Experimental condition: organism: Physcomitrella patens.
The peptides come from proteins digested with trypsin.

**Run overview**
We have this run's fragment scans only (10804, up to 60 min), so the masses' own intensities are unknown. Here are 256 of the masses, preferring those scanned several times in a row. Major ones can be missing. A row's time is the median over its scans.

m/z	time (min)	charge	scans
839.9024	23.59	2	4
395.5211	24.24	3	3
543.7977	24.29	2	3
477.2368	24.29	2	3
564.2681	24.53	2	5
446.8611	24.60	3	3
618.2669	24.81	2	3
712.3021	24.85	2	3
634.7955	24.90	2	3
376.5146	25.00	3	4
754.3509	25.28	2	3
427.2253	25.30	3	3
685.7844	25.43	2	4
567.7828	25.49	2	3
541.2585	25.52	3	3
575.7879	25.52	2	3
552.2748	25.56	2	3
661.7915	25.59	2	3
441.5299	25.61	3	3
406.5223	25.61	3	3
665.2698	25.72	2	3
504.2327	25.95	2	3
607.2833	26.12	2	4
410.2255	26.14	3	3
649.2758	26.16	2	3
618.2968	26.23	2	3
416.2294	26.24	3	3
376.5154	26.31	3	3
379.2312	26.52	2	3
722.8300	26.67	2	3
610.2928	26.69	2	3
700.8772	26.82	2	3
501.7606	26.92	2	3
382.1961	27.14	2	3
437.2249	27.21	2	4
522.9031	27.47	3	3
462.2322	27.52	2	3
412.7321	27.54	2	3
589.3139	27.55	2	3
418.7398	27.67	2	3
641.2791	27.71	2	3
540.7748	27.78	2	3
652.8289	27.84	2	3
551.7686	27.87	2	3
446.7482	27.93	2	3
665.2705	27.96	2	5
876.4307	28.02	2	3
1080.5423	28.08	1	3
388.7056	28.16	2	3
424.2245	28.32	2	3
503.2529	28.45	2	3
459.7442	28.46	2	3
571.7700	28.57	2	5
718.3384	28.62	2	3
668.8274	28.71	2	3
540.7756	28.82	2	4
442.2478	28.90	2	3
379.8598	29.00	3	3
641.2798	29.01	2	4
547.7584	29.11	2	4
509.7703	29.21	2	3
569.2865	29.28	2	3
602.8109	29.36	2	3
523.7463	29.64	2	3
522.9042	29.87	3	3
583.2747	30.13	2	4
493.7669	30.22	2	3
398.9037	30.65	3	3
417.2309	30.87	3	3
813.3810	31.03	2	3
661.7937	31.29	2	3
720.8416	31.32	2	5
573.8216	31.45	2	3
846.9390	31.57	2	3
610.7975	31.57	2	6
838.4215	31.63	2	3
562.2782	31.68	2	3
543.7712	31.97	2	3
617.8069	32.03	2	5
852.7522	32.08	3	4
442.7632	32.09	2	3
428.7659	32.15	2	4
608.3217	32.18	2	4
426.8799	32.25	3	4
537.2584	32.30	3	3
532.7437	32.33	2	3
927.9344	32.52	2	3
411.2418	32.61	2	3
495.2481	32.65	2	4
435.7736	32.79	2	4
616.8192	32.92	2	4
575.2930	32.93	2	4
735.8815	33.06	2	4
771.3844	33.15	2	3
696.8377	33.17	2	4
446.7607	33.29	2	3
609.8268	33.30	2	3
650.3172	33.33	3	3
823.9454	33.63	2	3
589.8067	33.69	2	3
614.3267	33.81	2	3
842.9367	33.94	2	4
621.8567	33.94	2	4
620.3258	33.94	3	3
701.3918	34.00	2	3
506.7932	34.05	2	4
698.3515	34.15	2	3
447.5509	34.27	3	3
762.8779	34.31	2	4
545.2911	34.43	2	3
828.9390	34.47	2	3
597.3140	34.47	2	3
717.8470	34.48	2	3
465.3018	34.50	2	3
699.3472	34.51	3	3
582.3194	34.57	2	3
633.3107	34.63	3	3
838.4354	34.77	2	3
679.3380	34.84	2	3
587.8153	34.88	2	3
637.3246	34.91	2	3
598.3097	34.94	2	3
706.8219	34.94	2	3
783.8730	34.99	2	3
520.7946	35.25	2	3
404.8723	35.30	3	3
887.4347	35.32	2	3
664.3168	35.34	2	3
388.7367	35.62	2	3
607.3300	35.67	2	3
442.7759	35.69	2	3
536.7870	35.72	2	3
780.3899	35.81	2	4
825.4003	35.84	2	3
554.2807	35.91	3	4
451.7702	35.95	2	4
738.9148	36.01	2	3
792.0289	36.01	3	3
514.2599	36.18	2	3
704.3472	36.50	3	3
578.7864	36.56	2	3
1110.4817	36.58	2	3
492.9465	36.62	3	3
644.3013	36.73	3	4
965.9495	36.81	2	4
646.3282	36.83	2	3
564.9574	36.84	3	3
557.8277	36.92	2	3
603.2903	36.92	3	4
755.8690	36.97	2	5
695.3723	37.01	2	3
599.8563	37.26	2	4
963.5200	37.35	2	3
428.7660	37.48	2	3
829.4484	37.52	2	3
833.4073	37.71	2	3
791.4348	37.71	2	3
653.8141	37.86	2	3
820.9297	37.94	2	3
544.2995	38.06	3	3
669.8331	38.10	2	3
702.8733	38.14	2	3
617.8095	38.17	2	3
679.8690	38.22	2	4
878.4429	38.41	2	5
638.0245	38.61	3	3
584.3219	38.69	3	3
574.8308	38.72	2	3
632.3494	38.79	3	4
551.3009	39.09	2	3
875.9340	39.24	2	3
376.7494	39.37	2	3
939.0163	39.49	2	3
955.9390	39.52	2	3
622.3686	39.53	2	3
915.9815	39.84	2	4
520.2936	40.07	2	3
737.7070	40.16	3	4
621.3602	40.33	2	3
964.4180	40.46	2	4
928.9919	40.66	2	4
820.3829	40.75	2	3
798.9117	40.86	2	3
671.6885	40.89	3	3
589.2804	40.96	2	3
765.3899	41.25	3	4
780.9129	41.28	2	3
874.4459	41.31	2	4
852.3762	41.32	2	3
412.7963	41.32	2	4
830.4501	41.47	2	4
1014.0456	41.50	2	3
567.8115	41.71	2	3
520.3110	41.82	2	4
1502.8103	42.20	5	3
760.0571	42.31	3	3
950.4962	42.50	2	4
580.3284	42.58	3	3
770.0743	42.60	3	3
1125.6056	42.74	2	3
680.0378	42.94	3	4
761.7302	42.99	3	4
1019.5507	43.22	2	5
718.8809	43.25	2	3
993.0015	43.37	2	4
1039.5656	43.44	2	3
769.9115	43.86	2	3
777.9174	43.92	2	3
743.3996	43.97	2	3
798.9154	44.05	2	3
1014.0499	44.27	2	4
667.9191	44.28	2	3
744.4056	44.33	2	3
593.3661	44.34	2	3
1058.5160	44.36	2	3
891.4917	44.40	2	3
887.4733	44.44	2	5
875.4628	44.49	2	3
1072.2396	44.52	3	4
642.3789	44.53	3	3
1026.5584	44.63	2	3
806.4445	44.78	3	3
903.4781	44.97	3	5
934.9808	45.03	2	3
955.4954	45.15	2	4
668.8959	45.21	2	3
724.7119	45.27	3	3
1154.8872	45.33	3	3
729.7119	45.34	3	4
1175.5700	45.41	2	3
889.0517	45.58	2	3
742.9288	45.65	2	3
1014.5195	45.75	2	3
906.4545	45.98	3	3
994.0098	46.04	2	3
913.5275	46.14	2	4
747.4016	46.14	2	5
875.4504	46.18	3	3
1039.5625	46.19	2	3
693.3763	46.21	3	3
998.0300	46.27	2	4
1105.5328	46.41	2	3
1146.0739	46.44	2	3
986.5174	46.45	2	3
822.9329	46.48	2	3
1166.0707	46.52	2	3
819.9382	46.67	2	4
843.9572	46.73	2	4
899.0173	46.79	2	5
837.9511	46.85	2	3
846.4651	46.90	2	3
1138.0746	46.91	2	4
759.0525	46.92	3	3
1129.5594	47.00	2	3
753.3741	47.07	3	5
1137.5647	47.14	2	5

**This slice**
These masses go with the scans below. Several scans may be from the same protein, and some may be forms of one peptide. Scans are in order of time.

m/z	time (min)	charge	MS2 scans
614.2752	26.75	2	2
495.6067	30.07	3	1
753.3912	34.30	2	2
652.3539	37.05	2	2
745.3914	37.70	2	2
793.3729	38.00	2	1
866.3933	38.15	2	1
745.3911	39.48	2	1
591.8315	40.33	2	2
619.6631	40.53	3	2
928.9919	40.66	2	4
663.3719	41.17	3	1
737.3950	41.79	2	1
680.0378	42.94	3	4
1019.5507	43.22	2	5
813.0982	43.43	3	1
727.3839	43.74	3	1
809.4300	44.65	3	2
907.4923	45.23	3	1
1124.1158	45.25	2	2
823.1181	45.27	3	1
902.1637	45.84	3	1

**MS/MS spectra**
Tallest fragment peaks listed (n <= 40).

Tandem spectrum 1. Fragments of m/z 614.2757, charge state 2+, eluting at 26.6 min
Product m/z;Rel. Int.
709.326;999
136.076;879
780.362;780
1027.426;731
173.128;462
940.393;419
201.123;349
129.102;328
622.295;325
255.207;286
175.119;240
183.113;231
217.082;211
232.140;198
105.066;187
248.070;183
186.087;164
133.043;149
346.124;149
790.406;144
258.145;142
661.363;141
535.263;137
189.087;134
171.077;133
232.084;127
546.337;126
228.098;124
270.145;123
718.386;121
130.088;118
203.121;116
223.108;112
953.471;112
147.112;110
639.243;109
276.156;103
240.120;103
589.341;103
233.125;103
Possible sequences:
1. VTSC[Carbamidomethyl]ASSSSWR (0.99)
Source protein: Prolyl endopeptidase (LOC112289886, A0A2K1JRJ6, Physcomitrium patens)
Peak identities: 133.043 -> C(cam) immonium, 171.077 -> internal-TS-H2O, 173.128 -> a2, 175.119 -> y1, 183.113 -> b2-H2O, 189.087 -> internal-TS, 201.123 -> b2, 248.070 -> internal-SC[Carbamidomethyl], 270.145 -> b3-H2O, 535.263 -> y4, 622.295 -> y5, 709.326 -> y6, 780.362 -> y7, 940.393 -> y8, 1027.426 -> y9

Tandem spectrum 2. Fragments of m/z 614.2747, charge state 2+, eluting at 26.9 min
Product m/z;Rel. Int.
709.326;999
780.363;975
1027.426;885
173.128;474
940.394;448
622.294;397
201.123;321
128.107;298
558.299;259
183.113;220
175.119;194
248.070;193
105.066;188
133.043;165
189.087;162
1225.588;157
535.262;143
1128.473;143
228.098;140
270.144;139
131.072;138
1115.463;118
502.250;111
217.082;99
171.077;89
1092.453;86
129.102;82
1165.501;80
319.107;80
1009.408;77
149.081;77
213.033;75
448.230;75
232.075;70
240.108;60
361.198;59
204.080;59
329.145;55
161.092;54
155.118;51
The same precursor as scan 1 and at about the same time. Shared peaks include scan 1's b2, y1, y4, y5, y6, y7, y8 and y9.
Possible sequences:
1. VTSC[Carbamidomethyl]ASSSSWR (0.99)
Source protein: Prolyl endopeptidase (LOC112289886, A0A2K1JRJ6, Physcomitrium patens)
Peak identities: 133.043 -> C(cam) immonium, 161.092 -> internal-TS-CO, 171.077 -> internal-TS-H2O, 173.128 -> a2, 175.119 -> y1, 183.113 -> b2-H2O, 189.087 -> internal-TS, 201.123 -> b2, 204.080 -> internal-C[Carbamidomethyl]A-CO, 232.075 -> internal-C[Carbamidomethyl]A, 248.070 -> internal-SC[Carbamidomethyl], 270.144 -> b3-H2O, 319.107 -> internal-SC[Carbamidomethyl]A, 361.198 -> y2, 448.230 -> y3, 535.262 -> y4, 622.294 -> y5, 709.326 -> y6, 780.363 -> y7, 940.394 -> y8, 1009.408 -> y9-H2O, 1027.426 -> y9, 1128.473 -> y10

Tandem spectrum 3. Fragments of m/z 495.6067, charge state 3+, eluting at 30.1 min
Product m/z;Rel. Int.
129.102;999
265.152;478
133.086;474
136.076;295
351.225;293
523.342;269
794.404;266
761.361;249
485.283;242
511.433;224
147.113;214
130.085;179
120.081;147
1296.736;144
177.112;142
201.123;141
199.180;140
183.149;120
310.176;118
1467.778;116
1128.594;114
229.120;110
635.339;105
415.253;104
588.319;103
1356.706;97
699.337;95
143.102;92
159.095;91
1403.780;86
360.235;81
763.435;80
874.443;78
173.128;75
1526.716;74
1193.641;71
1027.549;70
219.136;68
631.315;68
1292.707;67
Possible sequences:
1. KVETSLKEM[Oxidation]LYK (0.99)
Source protein: Prolyl endopeptidase (LOC112289886, A0A2K1JRJ6, Physcomitrium patens)
Peak identities: 129.102 -> y1-H2O, 130.085 -> y1-NH3, 136.076 -> Y immonium, 147.113 -> y1, 310.176 -> y2, 588.319 -> b10++, 635.339 -> y5-CH4SO, 699.337 -> y5, 763.435 -> y6-CH4SO, 1027.549 -> y8, 1128.594 -> y9, 1193.641 -> y10-CH4SO, 1292.707 -> y11-CH4SO, 1356.706 -> y11

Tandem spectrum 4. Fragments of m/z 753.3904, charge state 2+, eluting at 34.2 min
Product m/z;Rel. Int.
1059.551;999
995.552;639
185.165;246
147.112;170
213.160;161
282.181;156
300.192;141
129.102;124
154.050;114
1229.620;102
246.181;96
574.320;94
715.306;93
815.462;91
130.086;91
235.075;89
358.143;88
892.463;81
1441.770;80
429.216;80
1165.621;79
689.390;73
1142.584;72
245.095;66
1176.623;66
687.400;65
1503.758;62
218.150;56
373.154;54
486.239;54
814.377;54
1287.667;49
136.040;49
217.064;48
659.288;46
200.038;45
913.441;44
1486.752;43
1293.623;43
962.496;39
Possible sequences:
1. VLSM[Oxidation]PM[Oxidation]QINDVVK (0.99)
Source protein: Prolyl endopeptidase (LOC112289886, A0A2K1JRJ6, Physcomitrium patens)
Peak identities: 129.102 -> y1-H2O, 130.086 -> y1-NH3, 147.112 -> y1, 185.165 -> a2, 213.160 -> b2, 217.064 -> internal-SM[Oxidation]-H2O, 235.075 -> internal-SM[Oxidation], 245.095 -> internal-M[Oxidation]P, 246.181 -> y2, 282.181 -> b3-H2O, 300.192 -> b3, 373.154 -> internal-PM[Oxidation]Q, 429.216 -> b4-H2O, 486.239 -> internal-PM[Oxidation]QI, 574.320 -> y5, 687.400 -> y6, 715.306 -> internal-PM[Oxidation]QIND, 815.462 -> y7, 962.496 -> y8, 995.552 -> y9-CH4SO, 1059.551 -> y9, 1142.584 -> y10-CH4SO, 1229.620 -> y11-CH4SO, 1293.623 -> y11

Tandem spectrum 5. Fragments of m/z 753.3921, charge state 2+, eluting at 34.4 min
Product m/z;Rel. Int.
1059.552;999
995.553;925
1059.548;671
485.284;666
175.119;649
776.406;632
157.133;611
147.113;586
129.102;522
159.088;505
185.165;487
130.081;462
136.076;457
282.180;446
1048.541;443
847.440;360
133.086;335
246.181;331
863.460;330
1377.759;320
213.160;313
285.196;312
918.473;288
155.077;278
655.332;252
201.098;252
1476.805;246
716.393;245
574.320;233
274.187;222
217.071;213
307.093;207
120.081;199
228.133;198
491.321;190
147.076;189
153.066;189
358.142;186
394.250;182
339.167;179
The same precursor as scan 4 and at about the same time. Shared peaks include that scan's b2, y1, y2, y5 and y9.
Possible sequences:
1. VLSM[Oxidation]PM[Oxidation]QINDVVK (0.90)
Source protein: Prolyl endopeptidase (LOC112289886, A0A2K1JRJ6, Physcomitrium patens)
Peak identities: 129.102 -> y1-H2O, 147.113 -> y1, 185.165 -> a2, 213.160 -> b2, 246.181 -> y2, 282.180 -> b3-H2O, 574.320 -> y5, 995.553 -> y9-CH4SO, 1059.552 -> y9

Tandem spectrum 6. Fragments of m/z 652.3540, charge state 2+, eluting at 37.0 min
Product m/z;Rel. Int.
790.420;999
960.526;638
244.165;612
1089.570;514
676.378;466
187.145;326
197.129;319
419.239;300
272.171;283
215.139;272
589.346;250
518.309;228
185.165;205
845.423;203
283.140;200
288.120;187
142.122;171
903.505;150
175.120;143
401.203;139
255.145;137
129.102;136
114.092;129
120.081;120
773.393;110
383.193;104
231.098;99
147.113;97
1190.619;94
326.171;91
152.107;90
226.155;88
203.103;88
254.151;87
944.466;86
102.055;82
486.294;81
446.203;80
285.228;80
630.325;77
Possible sequences:
1. LTEGINSAVFPR (0.99)
Source protein: Prolyl endopeptidase (LOC112289886, A0A2K1JRJ6, Physcomitrium patens)
Peak identities: 102.055 -> E immonium, 120.081 -> F immonium, 175.120 -> y1, 187.145 -> a2, 197.129 -> b2-H2O, 203.103 -> internal-TE-CO, 215.139 -> b2, 231.098 -> internal-TE, 255.145 -> y2-NH3, 272.171 -> y2, 288.120 -> internal-TEG, 326.171 -> b3-H2O, 383.193 -> b4-H2O, 401.203 -> b4, 419.239 -> y3, 518.309 -> y4, 589.346 -> y5, 676.378 -> y6, 773.393 -> y7-NH3, 790.420 -> y7, 903.505 -> y8, 960.526 -> y9, 1089.570 -> y10, 1190.619 -> y11

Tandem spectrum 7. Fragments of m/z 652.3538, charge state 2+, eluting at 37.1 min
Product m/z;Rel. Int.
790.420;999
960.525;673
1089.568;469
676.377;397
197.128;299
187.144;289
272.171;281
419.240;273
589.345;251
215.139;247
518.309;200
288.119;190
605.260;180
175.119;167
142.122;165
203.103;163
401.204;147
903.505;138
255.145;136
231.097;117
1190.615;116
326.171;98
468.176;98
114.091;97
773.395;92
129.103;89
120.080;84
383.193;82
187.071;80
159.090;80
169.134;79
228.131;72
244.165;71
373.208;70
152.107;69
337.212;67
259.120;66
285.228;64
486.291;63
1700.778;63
The same precursor as scan 6 and at about the same time. The peaks in common include that scan's y4, y5, y6, y7, y8, y9, y10 and y11.
Possible sequences:
1. LTEGINSAVFPR (0.99)
Source protein: Prolyl endopeptidase (LOC112289886, A0A2K1JRJ6, Physcomitrium patens)
Peak identities: 120.080 -> F immonium, 175.119 -> y1, 187.071 -> internal-EG, 187.144 -> a2, 197.128 -> b2-H2O, 203.103 -> internal-TE-CO, 215.139 -> b2, 231.097 -> internal-TE, 255.145 -> y2-NH3, 272.171 -> y2, 288.119 -> internal-TEG, 326.171 -> b3-H2O, 373.208 -> a4, 383.193 -> b4-H2O, 401.204 -> b4, 419.240 -> y3, 518.309 -> y4, 589.345 -> y5, 676.377 -> y6, 773.395 -> y7-NH3, 790.420 -> y7, 903.505 -> y8, 960.525 -> y9, 1089.568 -> y10, 1190.615 -> y11

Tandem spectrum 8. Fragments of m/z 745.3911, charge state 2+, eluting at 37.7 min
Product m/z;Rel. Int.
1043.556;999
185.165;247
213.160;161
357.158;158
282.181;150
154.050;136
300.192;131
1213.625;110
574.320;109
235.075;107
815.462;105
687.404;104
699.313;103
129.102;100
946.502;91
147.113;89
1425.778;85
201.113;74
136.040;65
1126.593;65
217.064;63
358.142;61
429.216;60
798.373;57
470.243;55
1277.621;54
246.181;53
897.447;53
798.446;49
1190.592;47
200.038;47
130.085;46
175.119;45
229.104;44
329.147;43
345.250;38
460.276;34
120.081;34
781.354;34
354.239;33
Compared with scan 4, the neutral mass is about 16.00 Da lighter. The peaks in common include scan 4's b2, b3, y1, y2, y5, y6 and y7. Shifted by that mass: scan 4's y8 to 946.502, y9 to 1043.556, y11 to 1277.621.
Possible sequences:
1. VLSM[Oxidation]PMQINDVVK (0.99)
Source protein: Prolyl endopeptidase (LOC112289886, A0A2K1JRJ6, Physcomitrium patens)
Peak identities: 129.102 -> y1-H2O, 130.085 -> y1-NH3, 147.113 -> y1, 185.165 -> a2, 213.160 -> b2, 217.064 -> internal-SM[Oxidation]-H2O, 235.075 -> internal-SM[Oxidation], 246.181 -> y2, 282.181 -> b3-H2O, 300.192 -> b3, 329.147 -> internal-NDV, 345.250 -> y3, 357.158 -> internal-PMQ, 429.216 -> b4-H2O, 460.276 -> y4, 470.243 -> internal-PMQI, 574.320 -> y5, 687.404 -> y6, 699.313 -> internal-PMQIND, 815.462 -> y7, 946.502 -> y8, 1043.556 -> y9, 1126.593 -> y10-CH4SO, 1190.592 -> y10, 1213.625 -> y11-CH4SO, 1277.621 -> y11

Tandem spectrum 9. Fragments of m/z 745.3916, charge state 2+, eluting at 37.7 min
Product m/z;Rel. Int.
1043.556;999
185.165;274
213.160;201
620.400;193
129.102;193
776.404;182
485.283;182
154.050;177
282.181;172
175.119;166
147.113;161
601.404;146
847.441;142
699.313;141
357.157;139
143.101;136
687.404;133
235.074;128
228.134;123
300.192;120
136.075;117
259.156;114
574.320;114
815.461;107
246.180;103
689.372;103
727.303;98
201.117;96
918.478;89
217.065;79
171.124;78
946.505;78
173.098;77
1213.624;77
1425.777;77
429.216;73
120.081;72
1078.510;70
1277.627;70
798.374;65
Same precursor as scan 8 and at about the same time. Shared peaks include scan 8's y1, y2, y5, y6, y7, y8, y9 and y11.
Possible sequences:
1. VLSM[Oxidation]PMQINDVVK (0.99)
Source protein: Prolyl endopeptidase (LOC112289886, A0A2K1JRJ6, Physcomitrium patens)
Peak identities: 129.102 -> y1-H2O, 147.113 -> y1, 185.165 -> a2, 213.160 -> b2, 217.065 -> internal-SM[Oxidation]-H2O, 228.134 -> internal-IN, 235.074 -> internal-SM[Oxidation], 246.180 -> y2, 282.181 -> b3-H2O, 300.192 -> b3, 357.157 -> internal-PMQ, 429.216 -> b4-H2O, 574.320 -> y5, 687.404 -> y6, 699.313 -> internal-PMQIND, 815.461 -> y7, 946.505 -> y8, 1043.556 -> y9, 1213.624 -> y11-CH4SO, 1277.627 -> y11

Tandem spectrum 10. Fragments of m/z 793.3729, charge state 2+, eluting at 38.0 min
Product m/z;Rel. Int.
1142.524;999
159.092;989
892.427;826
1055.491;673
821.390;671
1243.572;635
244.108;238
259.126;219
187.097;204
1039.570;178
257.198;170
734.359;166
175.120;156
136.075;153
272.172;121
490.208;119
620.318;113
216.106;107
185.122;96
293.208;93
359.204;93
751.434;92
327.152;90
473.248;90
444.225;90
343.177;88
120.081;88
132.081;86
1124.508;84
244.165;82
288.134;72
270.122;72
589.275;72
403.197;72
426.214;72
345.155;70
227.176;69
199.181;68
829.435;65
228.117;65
Possible sequences:
1. VGWTSYASNFNSPR (0.99)
Source protein: Prolyl endopeptidase (LOC112289886, A0A2K1JRJ6, Physcomitrium patens)
Peak identities: 120.081 -> F immonium, 136.075 -> Y immonium, 159.092 -> W immonium, 175.120 -> y1, 244.108 -> internal-GW, 270.122 -> internal-WT-H2O, 272.172 -> y2, 288.134 -> internal-WT, 343.177 -> b3, 345.155 -> internal-GWT, 359.204 -> y3, 426.214 -> b4-H2O, 444.225 -> b4, 473.248 -> y4, 620.318 -> y5, 734.359 -> y6, 821.390 -> y7, 892.427 -> y8, 1055.491 -> y9, 1124.508 -> y10-H2O, 1142.524 -> y10, 1243.572 -> y11

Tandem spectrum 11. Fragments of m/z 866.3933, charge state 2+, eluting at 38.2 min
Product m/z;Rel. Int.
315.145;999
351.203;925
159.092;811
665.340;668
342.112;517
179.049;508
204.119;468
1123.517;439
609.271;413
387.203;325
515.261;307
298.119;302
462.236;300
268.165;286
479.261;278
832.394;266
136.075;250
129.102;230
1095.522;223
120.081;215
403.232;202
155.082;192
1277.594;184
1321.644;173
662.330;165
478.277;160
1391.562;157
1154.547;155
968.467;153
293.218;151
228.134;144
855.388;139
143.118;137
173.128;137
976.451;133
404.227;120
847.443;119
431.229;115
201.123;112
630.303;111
Possible sequences:
1. IVQHPDNDGFPGLYC[Carbamidomethyl] (0.99)
Source protein: Prolyl endopeptidase (LOC112289886, A0A2K1JRJ6, Physcomitrium patens)
Peak identities: 120.081 -> F immonium, 136.075 -> Y immonium, 179.049 -> y1, 268.165 -> internal-PGL, 342.112 -> y2, 431.229 -> internal-PGLY, 478.277 -> b4, 609.271 -> y5, 976.451 -> b9, 1095.522 -> a10, 1123.517 -> b10, 1277.594 -> b12, 1391.562 -> y12

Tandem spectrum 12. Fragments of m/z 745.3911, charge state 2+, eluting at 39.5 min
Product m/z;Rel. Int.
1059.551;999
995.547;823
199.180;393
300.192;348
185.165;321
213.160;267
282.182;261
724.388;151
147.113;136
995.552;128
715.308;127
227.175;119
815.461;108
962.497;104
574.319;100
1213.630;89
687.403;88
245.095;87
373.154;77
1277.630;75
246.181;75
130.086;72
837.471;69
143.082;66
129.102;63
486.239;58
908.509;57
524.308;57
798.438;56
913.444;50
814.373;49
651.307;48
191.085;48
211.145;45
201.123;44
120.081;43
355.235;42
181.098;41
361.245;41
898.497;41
Same precursor as scan 8, but 2 min later. A modification may sit on another residue here, which would move the fragments between the two sites. Recurring here: scan 8's b2, b3, y1, y2, y5, y6, y7 and y11.
Possible sequences:
1. VLSMPM[Oxidation]QINDVVK (0.99)
Source protein: Prolyl endopeptidase (LOC112289886, A0A2K1JRJ6, Physcomitrium patens)
Peak identities: 129.102 -> y1-H2O, 130.086 -> y1-NH3, 147.113 -> y1, 185.165 -> a2, 201.123 -> internal-LS, 213.160 -> b2, 245.095 -> internal-PM[Oxidation], 246.181 -> y2, 282.182 -> b3-H2O, 300.192 -> b3, 373.154 -> internal-PM[Oxidation]Q, 486.239 -> internal-PM[Oxidation]QI, 574.319 -> y5, 687.403 -> y6, 715.308 -> internal-PM[Oxidation]QIND, 798.438 -> y7-NH3, 815.461 -> y7, 898.497 -> y8-CH4SO, 962.497 -> y8, 995.552 -> y9-CH4SO, 1059.551 -> y9, 1213.630 -> y11-CH4SO, 1277.630 -> y11

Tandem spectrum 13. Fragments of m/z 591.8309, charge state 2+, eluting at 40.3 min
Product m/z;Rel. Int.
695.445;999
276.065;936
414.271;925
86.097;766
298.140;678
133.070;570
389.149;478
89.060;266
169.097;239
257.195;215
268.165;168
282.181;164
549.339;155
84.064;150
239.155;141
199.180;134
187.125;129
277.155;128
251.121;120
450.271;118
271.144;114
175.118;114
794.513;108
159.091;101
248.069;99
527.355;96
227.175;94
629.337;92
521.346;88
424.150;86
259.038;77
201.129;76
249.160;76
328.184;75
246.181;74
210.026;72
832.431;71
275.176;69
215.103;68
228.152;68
Possible sequences:
1. DC[Carbamidomethyl]LVPALPAVK (0.99)
Source protein: Prolyl endopeptidase (LOC112289886, A0A2K1JRJ6, Physcomitrium patens)
Peak identities: 86.097 -> L/I immonium, 169.097 -> internal-PA, 246.181 -> y2, 248.069 -> a2, 268.165 -> internal-VPA, 276.065 -> b2, 282.181 -> internal-PAL, 389.149 -> b3, 414.271 -> y4, 450.271 -> internal-PALPA, 527.355 -> y5, 549.339 -> internal-PALPAV, 695.445 -> y7, 794.513 -> y8

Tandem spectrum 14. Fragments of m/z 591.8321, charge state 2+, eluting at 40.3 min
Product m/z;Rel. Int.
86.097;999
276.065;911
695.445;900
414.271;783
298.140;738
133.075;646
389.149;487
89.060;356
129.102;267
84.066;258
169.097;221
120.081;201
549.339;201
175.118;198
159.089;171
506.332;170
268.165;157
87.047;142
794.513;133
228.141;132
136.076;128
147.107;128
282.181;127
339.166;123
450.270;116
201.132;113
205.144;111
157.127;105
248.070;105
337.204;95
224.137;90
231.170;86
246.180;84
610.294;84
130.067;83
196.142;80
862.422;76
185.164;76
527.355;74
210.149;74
The same precursor as scan 13 and at about the same time. Shared peaks include scan 13's b2, b3, y2, y4, y5, y7 and y8.
Possible sequences:
1. DC[Carbamidomethyl]LVPALPAVK (0.99)
Source protein: Prolyl endopeptidase (LOC112289886, A0A2K1JRJ6, Physcomitrium patens)
Peak identities: 86.097 -> L/I immonium, 129.102 -> y1-H2O, 169.097 -> internal-PA, 246.180 -> y2, 248.070 -> a2, 268.165 -> internal-VPA, 276.065 -> b2, 282.181 -> internal-PAL, 389.149 -> b3, 414.271 -> y4, 450.270 -> internal-PALPA, 527.355 -> y5, 549.339 -> internal-PALPAV, 695.445 -> y7, 794.513 -> y8

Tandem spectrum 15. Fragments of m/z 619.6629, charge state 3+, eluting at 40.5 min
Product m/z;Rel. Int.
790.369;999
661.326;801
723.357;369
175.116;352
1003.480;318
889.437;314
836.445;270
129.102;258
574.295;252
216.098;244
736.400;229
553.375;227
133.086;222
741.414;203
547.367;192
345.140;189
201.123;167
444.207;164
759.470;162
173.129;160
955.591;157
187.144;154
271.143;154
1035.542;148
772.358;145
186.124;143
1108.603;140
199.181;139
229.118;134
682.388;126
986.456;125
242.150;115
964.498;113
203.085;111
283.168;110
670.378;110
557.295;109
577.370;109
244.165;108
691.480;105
Possible sequences:
1. SQEVILAINVESGNVER (0.99)
Source protein: Prolyl endopeptidase (LOC112289886, A0A2K1JRJ6, Physcomitrium patens)
Peak identities: 201.123 -> internal-EV-CO, 216.098 -> b2, 229.118 -> internal-EV, 345.140 -> b3, 444.207 -> b4, 557.295 -> b5, 574.295 -> y5, 661.326 -> y6, 670.378 -> b6, 741.414 -> b7, 772.358 -> y7-H2O, 790.369 -> y7, 889.437 -> y8, 986.456 -> y9-NH3, 1003.480 -> y9

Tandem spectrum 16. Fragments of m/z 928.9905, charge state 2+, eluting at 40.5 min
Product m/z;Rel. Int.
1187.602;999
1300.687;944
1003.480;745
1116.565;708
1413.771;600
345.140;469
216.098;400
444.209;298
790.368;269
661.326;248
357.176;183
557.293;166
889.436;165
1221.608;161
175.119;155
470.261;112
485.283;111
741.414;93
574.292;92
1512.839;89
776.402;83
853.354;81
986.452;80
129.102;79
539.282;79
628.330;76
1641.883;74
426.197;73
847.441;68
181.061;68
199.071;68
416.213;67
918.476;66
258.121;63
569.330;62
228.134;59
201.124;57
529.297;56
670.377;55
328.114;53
The same neutral mass as scan 15, at another charge and at about the same time. Shared peaks include that scan's b5, b6, b7, y5, y6, y7, y8 and y9.
Possible sequences:
1. SQEVILAINVESGNVER (0.99)
Source protein: Prolyl endopeptidase (LOC112289886, A0A2K1JRJ6, Physcomitrium patens)
Peak identities: 175.119 -> y1, 199.071 -> b2-NH3, 216.098 -> b2, 228.134 -> internal-IN, 328.114 -> b3-NH3, 345.140 -> b3, 357.176 -> internal-QEV, 416.213 -> a4, 426.197 -> b4-H2O, 444.209 -> b4, 470.261 -> internal-QEVI, 529.297 -> a5, 539.282 -> b5-H2O, 557.293 -> b5, 574.292 -> y5, 661.326 -> y6, 670.377 -> b6, 741.414 -> b7, 790.368 -> y7, 889.436 -> y8, 986.452 -> y9-NH3, 1003.480 -> y9, 1116.565 -> y10, 1187.602 -> y11, 1300.687 -> y12, 1413.771 -> y13, 1512.839 -> y14, 1641.883 -> y15

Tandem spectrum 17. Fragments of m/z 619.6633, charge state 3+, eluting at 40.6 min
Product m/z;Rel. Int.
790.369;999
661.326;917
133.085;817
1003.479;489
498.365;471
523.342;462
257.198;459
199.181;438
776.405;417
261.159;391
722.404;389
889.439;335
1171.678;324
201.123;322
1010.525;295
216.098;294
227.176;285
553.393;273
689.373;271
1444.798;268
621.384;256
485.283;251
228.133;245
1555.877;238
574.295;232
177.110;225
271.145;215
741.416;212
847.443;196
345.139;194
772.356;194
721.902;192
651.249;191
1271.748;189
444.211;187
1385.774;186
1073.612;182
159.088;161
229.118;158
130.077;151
Same precursor as scan 15 and at about the same time. Shared peaks include that scan's b3, b4, b7, y5, y6, y7, y8 and y9.
Possible sequences:
1. SQEVILAINVESGNVER (0.99)
Source protein: Prolyl endopeptidase (LOC112289886, A0A2K1JRJ6, Physcomitrium patens)
Peak identities: 216.098 -> b2, 345.139 -> b3, 444.211 -> b4, 574.295 -> y5, 661.326 -> y6, 741.416 -> b7, 772.356 -> y7-H2O, 790.369 -> y7, 889.439 -> y8, 1003.479 -> y9

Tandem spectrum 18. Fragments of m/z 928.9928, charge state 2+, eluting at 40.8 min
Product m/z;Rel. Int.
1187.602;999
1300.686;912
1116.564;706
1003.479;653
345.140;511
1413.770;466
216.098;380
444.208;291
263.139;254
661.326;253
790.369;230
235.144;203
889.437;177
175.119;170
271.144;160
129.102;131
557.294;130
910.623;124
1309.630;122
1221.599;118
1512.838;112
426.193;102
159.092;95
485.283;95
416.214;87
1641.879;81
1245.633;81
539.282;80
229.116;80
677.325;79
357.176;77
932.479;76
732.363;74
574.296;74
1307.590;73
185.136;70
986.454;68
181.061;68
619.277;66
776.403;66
The same neutral mass as scan 17, in a different charge state and at about the same time. Shared peaks include scan 17's b2, b3, b4, y5, y6, y7, y8 and y9.
Possible sequences:
1. SQEVILAINVESGNVER (0.99)
Source protein: Prolyl endopeptidase (LOC112289886, A0A2K1JRJ6, Physcomitrium patens)
Peak identities: 175.119 -> y1, 216.098 -> b2, 229.116 -> internal-EV, 345.140 -> b3, 357.176 -> internal-QEV, 416.214 -> a4, 444.208 -> b4, 539.282 -> b5-H2O, 557.294 -> b5, 574.296 -> y5, 661.326 -> y6, 790.369 -> y7, 889.437 -> y8, 986.454 -> y9-NH3, 1003.479 -> y9, 1116.564 -> y10, 1187.602 -> y11, 1300.686 -> y12, 1413.770 -> y13, 1512.838 -> y14, 1641.879 -> y15

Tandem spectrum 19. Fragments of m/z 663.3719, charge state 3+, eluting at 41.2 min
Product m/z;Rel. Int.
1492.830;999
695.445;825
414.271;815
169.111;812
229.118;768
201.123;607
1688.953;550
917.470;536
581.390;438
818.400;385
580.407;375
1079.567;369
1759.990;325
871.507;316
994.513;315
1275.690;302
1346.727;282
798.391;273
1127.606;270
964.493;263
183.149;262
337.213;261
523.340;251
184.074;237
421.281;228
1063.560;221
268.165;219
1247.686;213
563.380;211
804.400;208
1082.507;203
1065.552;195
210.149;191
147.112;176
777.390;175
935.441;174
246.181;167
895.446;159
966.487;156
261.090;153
Against scan 14, this peptide measures about 805.44 Da heavier. Shared peaks include that scan's y2, y4 and y7.
Possible sequences:
1. VEAPVPGRDC[Carbamidomethyl]LVPALPAVK (0.90)
Source protein: Prolyl endopeptidase (LOC112289886, A0A2K1JRJ6, Physcomitrium patens)
Peak identities: 147.112 -> y1, 201.123 -> a2, 229.118 -> b2, 246.181 -> y2, 268.165 -> internal-APV, 414.271 -> y4, 695.445 -> y7, 1492.830 -> y14, 1688.953 -> y16, 1759.990 -> y17

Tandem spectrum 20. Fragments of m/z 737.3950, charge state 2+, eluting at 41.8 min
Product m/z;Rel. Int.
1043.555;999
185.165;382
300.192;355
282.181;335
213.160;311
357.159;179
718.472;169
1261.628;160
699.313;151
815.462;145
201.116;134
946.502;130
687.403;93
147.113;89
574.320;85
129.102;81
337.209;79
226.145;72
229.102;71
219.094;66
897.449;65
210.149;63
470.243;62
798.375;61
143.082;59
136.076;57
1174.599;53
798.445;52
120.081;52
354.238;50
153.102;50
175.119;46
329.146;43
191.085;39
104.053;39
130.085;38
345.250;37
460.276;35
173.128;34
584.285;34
Relative to scan 8, the neutral mass is about 15.99 Da lighter. The peaks in common include scan 8's y1, y3, y4, y5, y6, y7, y8 and y9. Shifted by that mass: scan 8's y10 to 1174.599, y11 to 1261.628.
Possible sequences:
1. VLSMPMQINDVVK (0.99)
Source protein: Prolyl endopeptidase (LOC112289886, A0A2K1JRJ6, Physcomitrium patens)
Peak identities: 104.053 -> M immonium, 129.102 -> y1-H2O, 130.085 -> y1-NH3, 147.113 -> y1, 185.165 -> a2, 213.160 -> b2, 229.102 -> internal-MP, 282.181 -> b3-H2O, 300.192 -> b3, 329.146 -> internal-NDV, 345.250 -> y3, 357.159 -> internal-PMQ, 460.276 -> y4, 470.243 -> internal-PMQI, 574.320 -> y5, 584.285 -> internal-PMQIN, 687.403 -> y6, 699.313 -> internal-PMQIND, 815.462 -> y7, 946.502 -> y8, 1043.555 -> y9, 1174.599 -> y10, 1261.628 -> y11

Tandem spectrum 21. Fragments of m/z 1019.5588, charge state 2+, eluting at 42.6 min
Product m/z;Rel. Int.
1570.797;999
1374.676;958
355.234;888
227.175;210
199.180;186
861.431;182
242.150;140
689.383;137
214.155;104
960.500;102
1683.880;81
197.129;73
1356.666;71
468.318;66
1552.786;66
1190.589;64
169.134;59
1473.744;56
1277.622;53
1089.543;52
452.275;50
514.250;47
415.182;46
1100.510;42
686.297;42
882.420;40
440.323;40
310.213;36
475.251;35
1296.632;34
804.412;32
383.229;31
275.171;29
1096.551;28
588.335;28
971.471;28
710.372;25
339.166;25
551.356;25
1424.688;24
Possible sequences:
1. IIQIPVPSTEVGDTLAEGAK (0.99)
Source protein: Prolyl endopeptidase (LOC112289886, A0A2K1JRJ6, Physcomitrium patens)
Peak identities: 169.134 -> internal-PV-CO, 197.129 -> internal-PV, 199.180 -> a2, 214.155 -> internal-IQ-CO, 227.175 -> b2, 242.150 -> internal-IQ, 275.171 -> y3, 310.213 -> internal-IPV, 355.234 -> b3, 415.182 -> internal-PSTE, 440.323 -> a4, 468.318 -> b4, 475.251 -> y5, 514.250 -> internal-PSTEV, 588.335 -> y6, 689.383 -> y7, 804.412 -> y8, 861.431 -> y9, 960.500 -> y10, 1089.543 -> y11, 1190.589 -> y12, 1277.622 -> y13, 1356.666 -> y14-H2O, 1374.676 -> y14, 1473.744 -> y15, 1552.786 -> y16-H2O, 1570.797 -> y16, 1683.880 -> y17

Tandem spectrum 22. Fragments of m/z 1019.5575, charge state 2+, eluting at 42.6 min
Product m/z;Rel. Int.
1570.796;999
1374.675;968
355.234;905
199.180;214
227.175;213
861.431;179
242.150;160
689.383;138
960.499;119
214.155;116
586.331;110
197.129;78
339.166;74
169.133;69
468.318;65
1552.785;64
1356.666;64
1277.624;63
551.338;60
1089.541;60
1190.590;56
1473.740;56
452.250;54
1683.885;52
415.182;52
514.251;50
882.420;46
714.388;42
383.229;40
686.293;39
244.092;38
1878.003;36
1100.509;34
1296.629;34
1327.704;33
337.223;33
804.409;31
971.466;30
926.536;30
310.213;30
Same precursor as scan 21 and at about the same time. The peaks in common include scan 21's y10, y11, y12, y13, y14, y15, y16 and y17.
Possible sequences:
1. IIQIPVPSTEVGDTLAEGAK (0.99)
Source protein: Prolyl endopeptidase (LOC112289886, A0A2K1JRJ6, Physcomitrium patens)
Peak identities: 169.133 -> internal-PV-CO, 197.129 -> internal-PV, 199.180 -> a2, 214.155 -> internal-IQ-CO, 227.175 -> b2, 242.150 -> internal-IQ, 310.213 -> internal-IPV, 337.223 -> b3-H2O, 355.234 -> b3, 415.182 -> internal-PSTE, 468.318 -> b4, 514.251 -> internal-PSTEV, 689.383 -> y7, 804.409 -> y8, 861.431 -> y9, 960.499 -> y10, 1089.541 -> y11, 1190.590 -> y12, 1277.624 -> y13, 1356.666 -> y14-H2O, 1374.675 -> y14, 1473.740 -> y15, 1552.785 -> y16-H2O, 1570.796 -> y16, 1683.885 -> y17

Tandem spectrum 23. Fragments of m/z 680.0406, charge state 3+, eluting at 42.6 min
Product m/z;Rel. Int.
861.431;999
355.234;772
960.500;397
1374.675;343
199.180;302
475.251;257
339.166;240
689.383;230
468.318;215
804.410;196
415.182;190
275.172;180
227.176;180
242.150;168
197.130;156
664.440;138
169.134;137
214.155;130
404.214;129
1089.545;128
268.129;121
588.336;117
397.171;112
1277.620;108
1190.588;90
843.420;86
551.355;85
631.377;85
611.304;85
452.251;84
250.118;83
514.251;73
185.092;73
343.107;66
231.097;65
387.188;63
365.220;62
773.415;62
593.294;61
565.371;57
Same neutral mass as scan 22, in a different charge state and at about the same time. Shared peaks include that scan's y7, y8, y9, y10, y11, y12, y13 and y14.
Possible sequences:
1. IIQIPVPSTEVGDTLAEGAK (0.99)
Source protein: Prolyl endopeptidase (LOC112289886, A0A2K1JRJ6, Physcomitrium patens)
Peak identities: 169.134 -> internal-PV-CO, 185.092 -> internal-PS, 197.130 -> internal-PV, 199.180 -> a2, 214.155 -> internal-IQ-CO, 227.176 -> b2, 231.097 -> internal-TE, 242.150 -> internal-IQ, 275.172 -> y3, 355.234 -> b3, 387.188 -> y4-NH3, 404.214 -> y4, 415.182 -> internal-PSTE, 468.318 -> b4, 475.251 -> y5, 514.251 -> internal-PSTEV, 565.371 -> b5, 588.336 -> y6, 611.304 -> internal-PVPSTE, 664.440 -> b6, 689.383 -> y7, 804.410 -> y8, 843.420 -> y9-H2O, 861.431 -> y9, 960.500 -> y10, 1089.545 -> y11, 1190.588 -> y12, 1277.620 -> y13, 1374.675 -> y14

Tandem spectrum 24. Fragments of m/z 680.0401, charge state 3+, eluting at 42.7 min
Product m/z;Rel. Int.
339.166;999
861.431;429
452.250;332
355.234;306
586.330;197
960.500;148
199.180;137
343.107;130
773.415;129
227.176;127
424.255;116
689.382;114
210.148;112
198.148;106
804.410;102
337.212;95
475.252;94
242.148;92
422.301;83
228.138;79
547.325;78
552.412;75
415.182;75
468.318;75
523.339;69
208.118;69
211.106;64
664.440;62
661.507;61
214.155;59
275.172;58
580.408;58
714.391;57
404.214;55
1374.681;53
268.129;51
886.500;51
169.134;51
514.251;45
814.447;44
The same precursor as scan 23 and at about the same time. Recurring here: that scan's y3, y4, y5, y7, y8, y9, y10 and y14.
Possible sequences:
1. IIQIPVPSTEVGDTLAEGAK (0.99)
Source protein: Prolyl endopeptidase (LOC112289886, A0A2K1JRJ6, Physcomitrium patens)
Peak identities: 199.180 -> a2, 227.176 -> b2, 275.172 -> y3, 355.234 -> b3, 404.214 -> y4, 415.182 -> internal-PSTE, 468.318 -> b4, 475.252 -> y5, 514.251 -> internal-PSTEV, 664.440 -> b6, 689.382 -> y7, 804.410 -> y8, 861.431 -> y9, 960.500 -> y10, 1374.681 -> y14

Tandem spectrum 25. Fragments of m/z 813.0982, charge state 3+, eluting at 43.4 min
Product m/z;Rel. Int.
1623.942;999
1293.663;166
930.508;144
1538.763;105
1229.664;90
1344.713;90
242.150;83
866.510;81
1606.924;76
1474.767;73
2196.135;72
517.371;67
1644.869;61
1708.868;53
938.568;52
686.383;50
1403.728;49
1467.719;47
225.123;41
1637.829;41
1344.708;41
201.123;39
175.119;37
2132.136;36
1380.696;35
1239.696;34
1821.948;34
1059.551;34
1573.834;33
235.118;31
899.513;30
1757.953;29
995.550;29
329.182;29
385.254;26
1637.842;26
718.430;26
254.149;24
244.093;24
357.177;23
Possible sequences:
1. LQSSSLLAVASSPHEPDILM[Oxidation]LGR (0.99)
Source protein: Prolyl endopeptidase (LOC112289886, A0A2K1JRJ6, Physcomitrium patens)
Peak identities: 175.119 -> y1, 225.123 -> b2-NH3, 242.150 -> b2, 329.182 -> b3, 718.430 -> y6, 866.510 -> y8-CH4SO, 899.513 -> b9, 930.508 -> y8, 995.550 -> y9-CH4SO, 1059.551 -> y9, 1229.664 -> y11-CH4SO, 1293.663 -> y11, 1380.696 -> y12, 1403.728 -> y13-CH4SO, 1467.719 -> y13, 1474.767 -> y14-CH4SO, 1538.763 -> y14, 1573.834 -> y15-CH4SO, 1637.829 -> y15, 1644.869 -> y16-CH4SO, 1708.868 -> y16, 1757.953 -> y17-CH4SO, 1821.948 -> y17, 2132.136 -> y21-CH4SO, 2196.135 -> y21

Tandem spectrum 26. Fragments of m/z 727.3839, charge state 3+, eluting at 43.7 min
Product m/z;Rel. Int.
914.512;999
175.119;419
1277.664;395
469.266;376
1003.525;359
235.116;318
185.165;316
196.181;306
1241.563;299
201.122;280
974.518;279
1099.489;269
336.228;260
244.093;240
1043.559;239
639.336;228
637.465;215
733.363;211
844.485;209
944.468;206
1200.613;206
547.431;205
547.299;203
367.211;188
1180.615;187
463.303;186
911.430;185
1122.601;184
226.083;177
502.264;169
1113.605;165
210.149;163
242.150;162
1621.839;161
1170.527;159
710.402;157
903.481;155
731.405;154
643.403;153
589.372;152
Possible sequences:
1. SSSLLAVASSPHEPDILMLGR (0.90)
Source protein: Prolyl endopeptidase (LOC112289886, A0A2K1JRJ6, Physcomitrium patens)
Peak identities: 175.119 -> y1, 242.150 -> internal-AVA, 244.093 -> b3-H2O, 639.336 -> y11++, 903.481 -> b10, 914.512 -> y8, 1003.525 -> b20++, 1043.559 -> y9, 1180.615 -> y10, 1277.664 -> y11, 1621.839 -> y15

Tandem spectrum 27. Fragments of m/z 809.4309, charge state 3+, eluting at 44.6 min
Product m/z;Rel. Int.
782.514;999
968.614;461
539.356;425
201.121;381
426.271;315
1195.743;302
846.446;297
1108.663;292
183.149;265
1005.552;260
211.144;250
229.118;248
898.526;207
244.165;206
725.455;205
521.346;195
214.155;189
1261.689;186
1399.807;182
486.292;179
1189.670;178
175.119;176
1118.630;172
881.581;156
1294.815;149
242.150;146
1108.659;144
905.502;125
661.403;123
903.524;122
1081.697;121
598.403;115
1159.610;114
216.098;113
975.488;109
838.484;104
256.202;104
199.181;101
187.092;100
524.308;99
Possible sequences:
1. VETNNDWSWVNISVPSLKLPK (0.90)
Source protein: Prolyl endopeptidase (LOC112289886, A0A2K1JRJ6, Physcomitrium patens)
Peak identities: 201.121 -> a2, 229.118 -> b2, 244.165 -> y2, 426.271 -> internal-PSLK, 539.356 -> internal-PSLKL, 782.514 -> y7, 881.581 -> y8, 968.614 -> y9, 1081.697 -> y10, 1195.743 -> y11, 1294.815 -> y12

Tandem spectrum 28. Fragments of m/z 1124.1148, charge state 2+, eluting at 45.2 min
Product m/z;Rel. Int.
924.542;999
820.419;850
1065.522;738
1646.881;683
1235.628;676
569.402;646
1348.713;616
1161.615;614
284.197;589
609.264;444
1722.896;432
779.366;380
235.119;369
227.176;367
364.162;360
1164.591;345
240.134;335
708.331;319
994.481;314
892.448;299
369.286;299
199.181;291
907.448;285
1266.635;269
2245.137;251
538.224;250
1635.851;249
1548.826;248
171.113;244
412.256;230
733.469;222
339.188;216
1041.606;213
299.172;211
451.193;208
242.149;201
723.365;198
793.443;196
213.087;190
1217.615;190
Possible sequences:
1. LLGLQSSSLLAVASSPHEPDIL (0.99)
Source protein: Prolyl endopeptidase (LOC112289886, A0A2K1JRJ6, Physcomitrium patens)
Peak identities: 171.113 -> internal-LG, 199.181 -> a2, 213.087 -> internal-PD, 227.176 -> b2, 235.119 -> internal-PH, 242.149 -> internal-LQ, 284.197 -> b3, 299.172 -> internal-GLQ, 364.162 -> internal-PHE, 412.256 -> internal-LGLQ, 451.193 -> internal-SPHE, 723.365 -> y6, 820.419 -> y7, 907.448 -> y8, 994.481 -> y9, 1065.522 -> y10, 1164.591 -> y11, 1217.615 -> y12-H2O, 1235.628 -> y12, 1348.713 -> y13, 1548.826 -> y15, 1635.851 -> y16, 1722.896 -> y17

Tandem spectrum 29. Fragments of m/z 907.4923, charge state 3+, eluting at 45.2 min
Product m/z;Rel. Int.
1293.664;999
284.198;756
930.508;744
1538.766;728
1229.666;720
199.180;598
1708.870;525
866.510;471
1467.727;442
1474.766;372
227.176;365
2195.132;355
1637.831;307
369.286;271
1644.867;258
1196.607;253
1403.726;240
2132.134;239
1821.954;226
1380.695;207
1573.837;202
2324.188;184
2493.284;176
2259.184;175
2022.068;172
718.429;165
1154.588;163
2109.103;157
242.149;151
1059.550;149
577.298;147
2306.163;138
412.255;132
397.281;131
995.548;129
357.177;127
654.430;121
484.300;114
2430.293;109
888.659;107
Relative to scan 25, this peptide measures about 283.18 Da heavier. Shared peaks include that scan's y9, y11, y12, y13, y14, y15, y16 and y17.
Possible sequences:
1. LLGLQSSSLLAVASSPHEPDILM[Oxidation]LGR (0.99)
Source protein: Prolyl endopeptidase (LOC112289886, A0A2K1JRJ6, Physcomitrium patens)
Peak identities: 199.180 -> a2, 227.176 -> b2, 242.149 -> internal-LQ, 284.198 -> b3, 369.286 -> a4, 397.281 -> b4, 412.255 -> internal-LGLQ, 654.430 -> y6-CH4SO, 718.429 -> y6, 866.510 -> y8-CH4SO, 930.508 -> y8, 995.548 -> y9-CH4SO, 1059.550 -> y9, 1196.607 -> y10, 1229.666 -> y11-CH4SO, 1293.664 -> y11, 1380.695 -> y12, 1403.726 -> y13-CH4SO, 1467.727 -> y13, 1474.766 -> y14-CH4SO, 1538.766 -> y14, 1573.837 -> y15-CH4SO, 1637.831 -> y15, 1644.867 -> y16-CH4SO, 1708.870 -> y16, 1821.954 -> y17, 2022.068 -> y19, 2109.103 -> y20, 2132.134 -> y21-CH4SO, 2306.163 -> y22-H2O, 2324.188 -> y22, 2430.293 -> y24-CH4SO

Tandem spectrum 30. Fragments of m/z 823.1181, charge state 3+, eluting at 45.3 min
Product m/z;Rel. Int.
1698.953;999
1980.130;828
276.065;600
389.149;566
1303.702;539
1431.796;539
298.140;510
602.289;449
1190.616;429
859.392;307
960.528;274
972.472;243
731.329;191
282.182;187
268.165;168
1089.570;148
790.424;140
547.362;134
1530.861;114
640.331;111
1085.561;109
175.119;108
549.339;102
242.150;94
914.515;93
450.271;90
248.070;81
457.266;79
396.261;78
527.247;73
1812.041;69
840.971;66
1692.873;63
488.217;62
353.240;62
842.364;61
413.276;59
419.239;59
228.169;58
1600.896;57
Compared with scan 6, the neutral mass is about 1163.64 Da heavier. Shared peaks include scan 6's y1, y3, y7, y9, y10 and y11.
Possible sequences:
1. DC[Carbamidomethyl]LVPALPAVKLTEGINSAVFPR (0.99)
Source protein: Prolyl endopeptidase (LOC112289886, A0A2K1JRJ6, Physcomitrium patens)
Peak identities: 175.119 -> y1, 228.169 -> internal-VK, 248.070 -> a2, 268.165 -> internal-VPA, 276.065 -> b2, 282.182 -> internal-PAL, 389.149 -> b3, 396.261 -> internal-PAVK, 419.239 -> y3, 450.271 -> internal-PALPA, 488.217 -> b4, 549.339 -> internal-PALPAV, 790.424 -> y7, 840.971 -> y16-H2O++, 960.528 -> y9, 1089.570 -> y10, 1190.616 -> y11, 1303.702 -> y12, 1431.796 -> y13, 1530.861 -> y14, 1698.953 -> y16, 1812.041 -> y17, 1980.130 -> y19

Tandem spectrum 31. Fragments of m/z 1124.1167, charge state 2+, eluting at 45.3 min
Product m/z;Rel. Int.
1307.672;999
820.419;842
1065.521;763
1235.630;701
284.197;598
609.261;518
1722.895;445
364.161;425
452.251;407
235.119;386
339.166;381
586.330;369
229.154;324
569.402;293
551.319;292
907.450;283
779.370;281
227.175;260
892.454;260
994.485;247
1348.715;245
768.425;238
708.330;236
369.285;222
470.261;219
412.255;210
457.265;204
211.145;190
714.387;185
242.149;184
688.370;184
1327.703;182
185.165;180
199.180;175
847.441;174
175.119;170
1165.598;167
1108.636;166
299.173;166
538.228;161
Same precursor as scan 28 and at about the same time. Shared peaks include scan 28's b3, y7, y8, y9, y10, y12, y13 and y17.
Possible sequences:
1. LLGLQSSSLLAVASSPHEPDIL (0.90)
Source protein: Prolyl endopeptidase (LOC112289886, A0A2K1JRJ6, Physcomitrium patens)
Peak identities: 199.180 -> a2, 227.175 -> b2, 242.149 -> internal-AVA, 284.197 -> b3, 299.173 -> internal-GLQ, 364.161 -> internal-PHE, 412.255 -> internal-LGLQ, 457.265 -> y4, 768.425 -> b8-H2O, 820.419 -> y7, 907.450 -> y8, 994.485 -> y9, 1065.521 -> y10, 1235.630 -> y12, 1348.715 -> y13, 1722.895 -> y17

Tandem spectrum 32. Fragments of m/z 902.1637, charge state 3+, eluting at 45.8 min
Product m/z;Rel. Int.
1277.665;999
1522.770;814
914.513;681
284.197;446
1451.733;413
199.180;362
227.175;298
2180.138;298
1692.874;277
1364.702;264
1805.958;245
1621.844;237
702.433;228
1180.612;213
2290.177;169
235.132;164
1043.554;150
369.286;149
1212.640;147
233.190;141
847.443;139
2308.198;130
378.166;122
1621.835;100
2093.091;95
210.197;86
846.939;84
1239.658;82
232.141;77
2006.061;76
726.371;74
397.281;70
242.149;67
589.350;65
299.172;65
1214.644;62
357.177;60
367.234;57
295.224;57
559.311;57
Relative to scan 29, this peptide measures about 15.99 Da lighter. The peaks in common include that scan's b2, b3 and b4. Moved by the same mass: that scan's y6 to 702.433, y8 to 914.513, y9 to 1043.554, y10 to 1180.612, y11 to 1277.665.
Possible sequences:
1. LLGLQSSSLLAVASSPHEPDILMLGR (0.99)
Source protein: Prolyl endopeptidase (LOC112289886, A0A2K1JRJ6, Physcomitrium patens)
Peak identities: 199.180 -> a2, 227.175 -> b2, 232.141 -> y2, 242.149 -> internal-LQ, 284.197 -> b3, 299.172 -> internal-GLQ, 369.286 -> a4, 397.281 -> b4, 589.350 -> y5, 702.433 -> y6, 726.371 -> y13++, 846.939 -> y16++, 847.443 -> y16++ M+1, 914.513 -> y8, 1043.554 -> y9, 1180.612 -> y10, 1239.658 -> y24++, 1277.665 -> y11, 1364.702 -> y12, 1451.733 -> y13, 1522.770 -> y14, 1621.835 -> y15, 1692.874 -> y16, 1805.958 -> y17, 2006.061 -> y19, 2093.091 -> y20, 2180.138 -> y21, 2290.177 -> y22-H2O, 2308.198 -> y22

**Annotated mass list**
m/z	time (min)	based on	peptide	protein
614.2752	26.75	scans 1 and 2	VTSC[Carbamidomethyl]ASSSSWR	Prolyl endopeptidase (A0A2K1JRJ6)
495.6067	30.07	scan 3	KVETSLKEM[Oxidation]LYK	Prolyl endopeptidase (A0A2K1JRJ6)
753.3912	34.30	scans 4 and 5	VLSM[Oxidation]PM[Oxidation]QINDVVK	Prolyl endopeptidase (A0A2K1JRJ6)
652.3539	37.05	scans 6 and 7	LTEGINSAVFPR	Prolyl endopeptidase (A0A2K1JRJ6)
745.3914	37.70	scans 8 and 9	VLSM[Oxidation]PMQINDVVK	Prolyl endopeptidase (A0A2K1JRJ6)
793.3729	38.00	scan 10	VGWTSYASNFNSPR	Prolyl endopeptidase (A0A2K1JRJ6)
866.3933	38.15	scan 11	IVQHPDNDGFPGLYC[Carbamidomethyl]	Prolyl endopeptidase (A0A2K1JRJ6)
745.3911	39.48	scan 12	VLSMPM[Oxidation]QINDVVK	Prolyl endopeptidase (A0A2K1JRJ6)
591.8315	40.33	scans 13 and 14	DC[Carbamidomethyl]LVPALPAVK	Prolyl endopeptidase (A0A2K1JRJ6)
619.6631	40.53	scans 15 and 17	SQEVILAINVESGNVER	Prolyl endopeptidase (A0A2K1JRJ6)
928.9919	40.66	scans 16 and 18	SQEVILAINVESGNVER	Prolyl endopeptidase (A0A2K1JRJ6)
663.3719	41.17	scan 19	VEAPVPGRDC[Carbamidomethyl]LVPALPAVK	Prolyl endopeptidase (A0A2K1JRJ6)
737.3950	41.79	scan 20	VLSMPMQINDVVK	Prolyl endopeptidase (A0A2K1JRJ6)
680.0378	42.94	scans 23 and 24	IIQIPVPSTEVGDTLAEGAK	Prolyl endopeptidase (A0A2K1JRJ6)
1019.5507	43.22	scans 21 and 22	IIQIPVPSTEVGDTLAEGAK	Prolyl endopeptidase (A0A2K1JRJ6)
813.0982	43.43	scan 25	LQSSSLLAVASSPHEPDILM[Oxidation]LGR	Prolyl endopeptidase (A0A2K1JRJ6)
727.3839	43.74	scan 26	SSSLLAVASSPHEPDILMLGR	Prolyl endopeptidase (A0A2K1JRJ6)
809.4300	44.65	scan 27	VETNNDWSWVNISVPSLKLPK	Prolyl endopeptidase (A0A2K1JRJ6)
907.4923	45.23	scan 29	LLGLQSSSLLAVASSPHEPDILM[Oxidation]LGR	Prolyl endopeptidase (A0A2K1JRJ6)
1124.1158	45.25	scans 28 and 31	LLGLQSSSLLAVASSPHEPDIL	Prolyl endopeptidase (A0A2K1JRJ6)
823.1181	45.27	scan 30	DC[Carbamidomethyl]LVPALPAVKLTEGINSAVFPR	Prolyl endopeptidase (A0A2K1JRJ6)
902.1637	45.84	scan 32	LLGLQSSSLLAVASSPHEPDILMLGR	Prolyl endopeptidase (A0A2K1JRJ6)

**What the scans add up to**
- Scans 1, 2, 3, 4, 5, 6, 7, 8, 9, 10, 11, 12, 13, 14, 15, 16, 17, 18, 19, 20, 21, 22, 23, 24, 25, 26, 27, 28, 29, 30, 31 and 32: 16 peptides of Prolyl endopeptidase (LOC112289886, A0A2K1JRJ6, Physcomitrium patens). These scans cover residues 264-277, 294-324, 362-389, 412-465 and 467-519 of its 783 residues.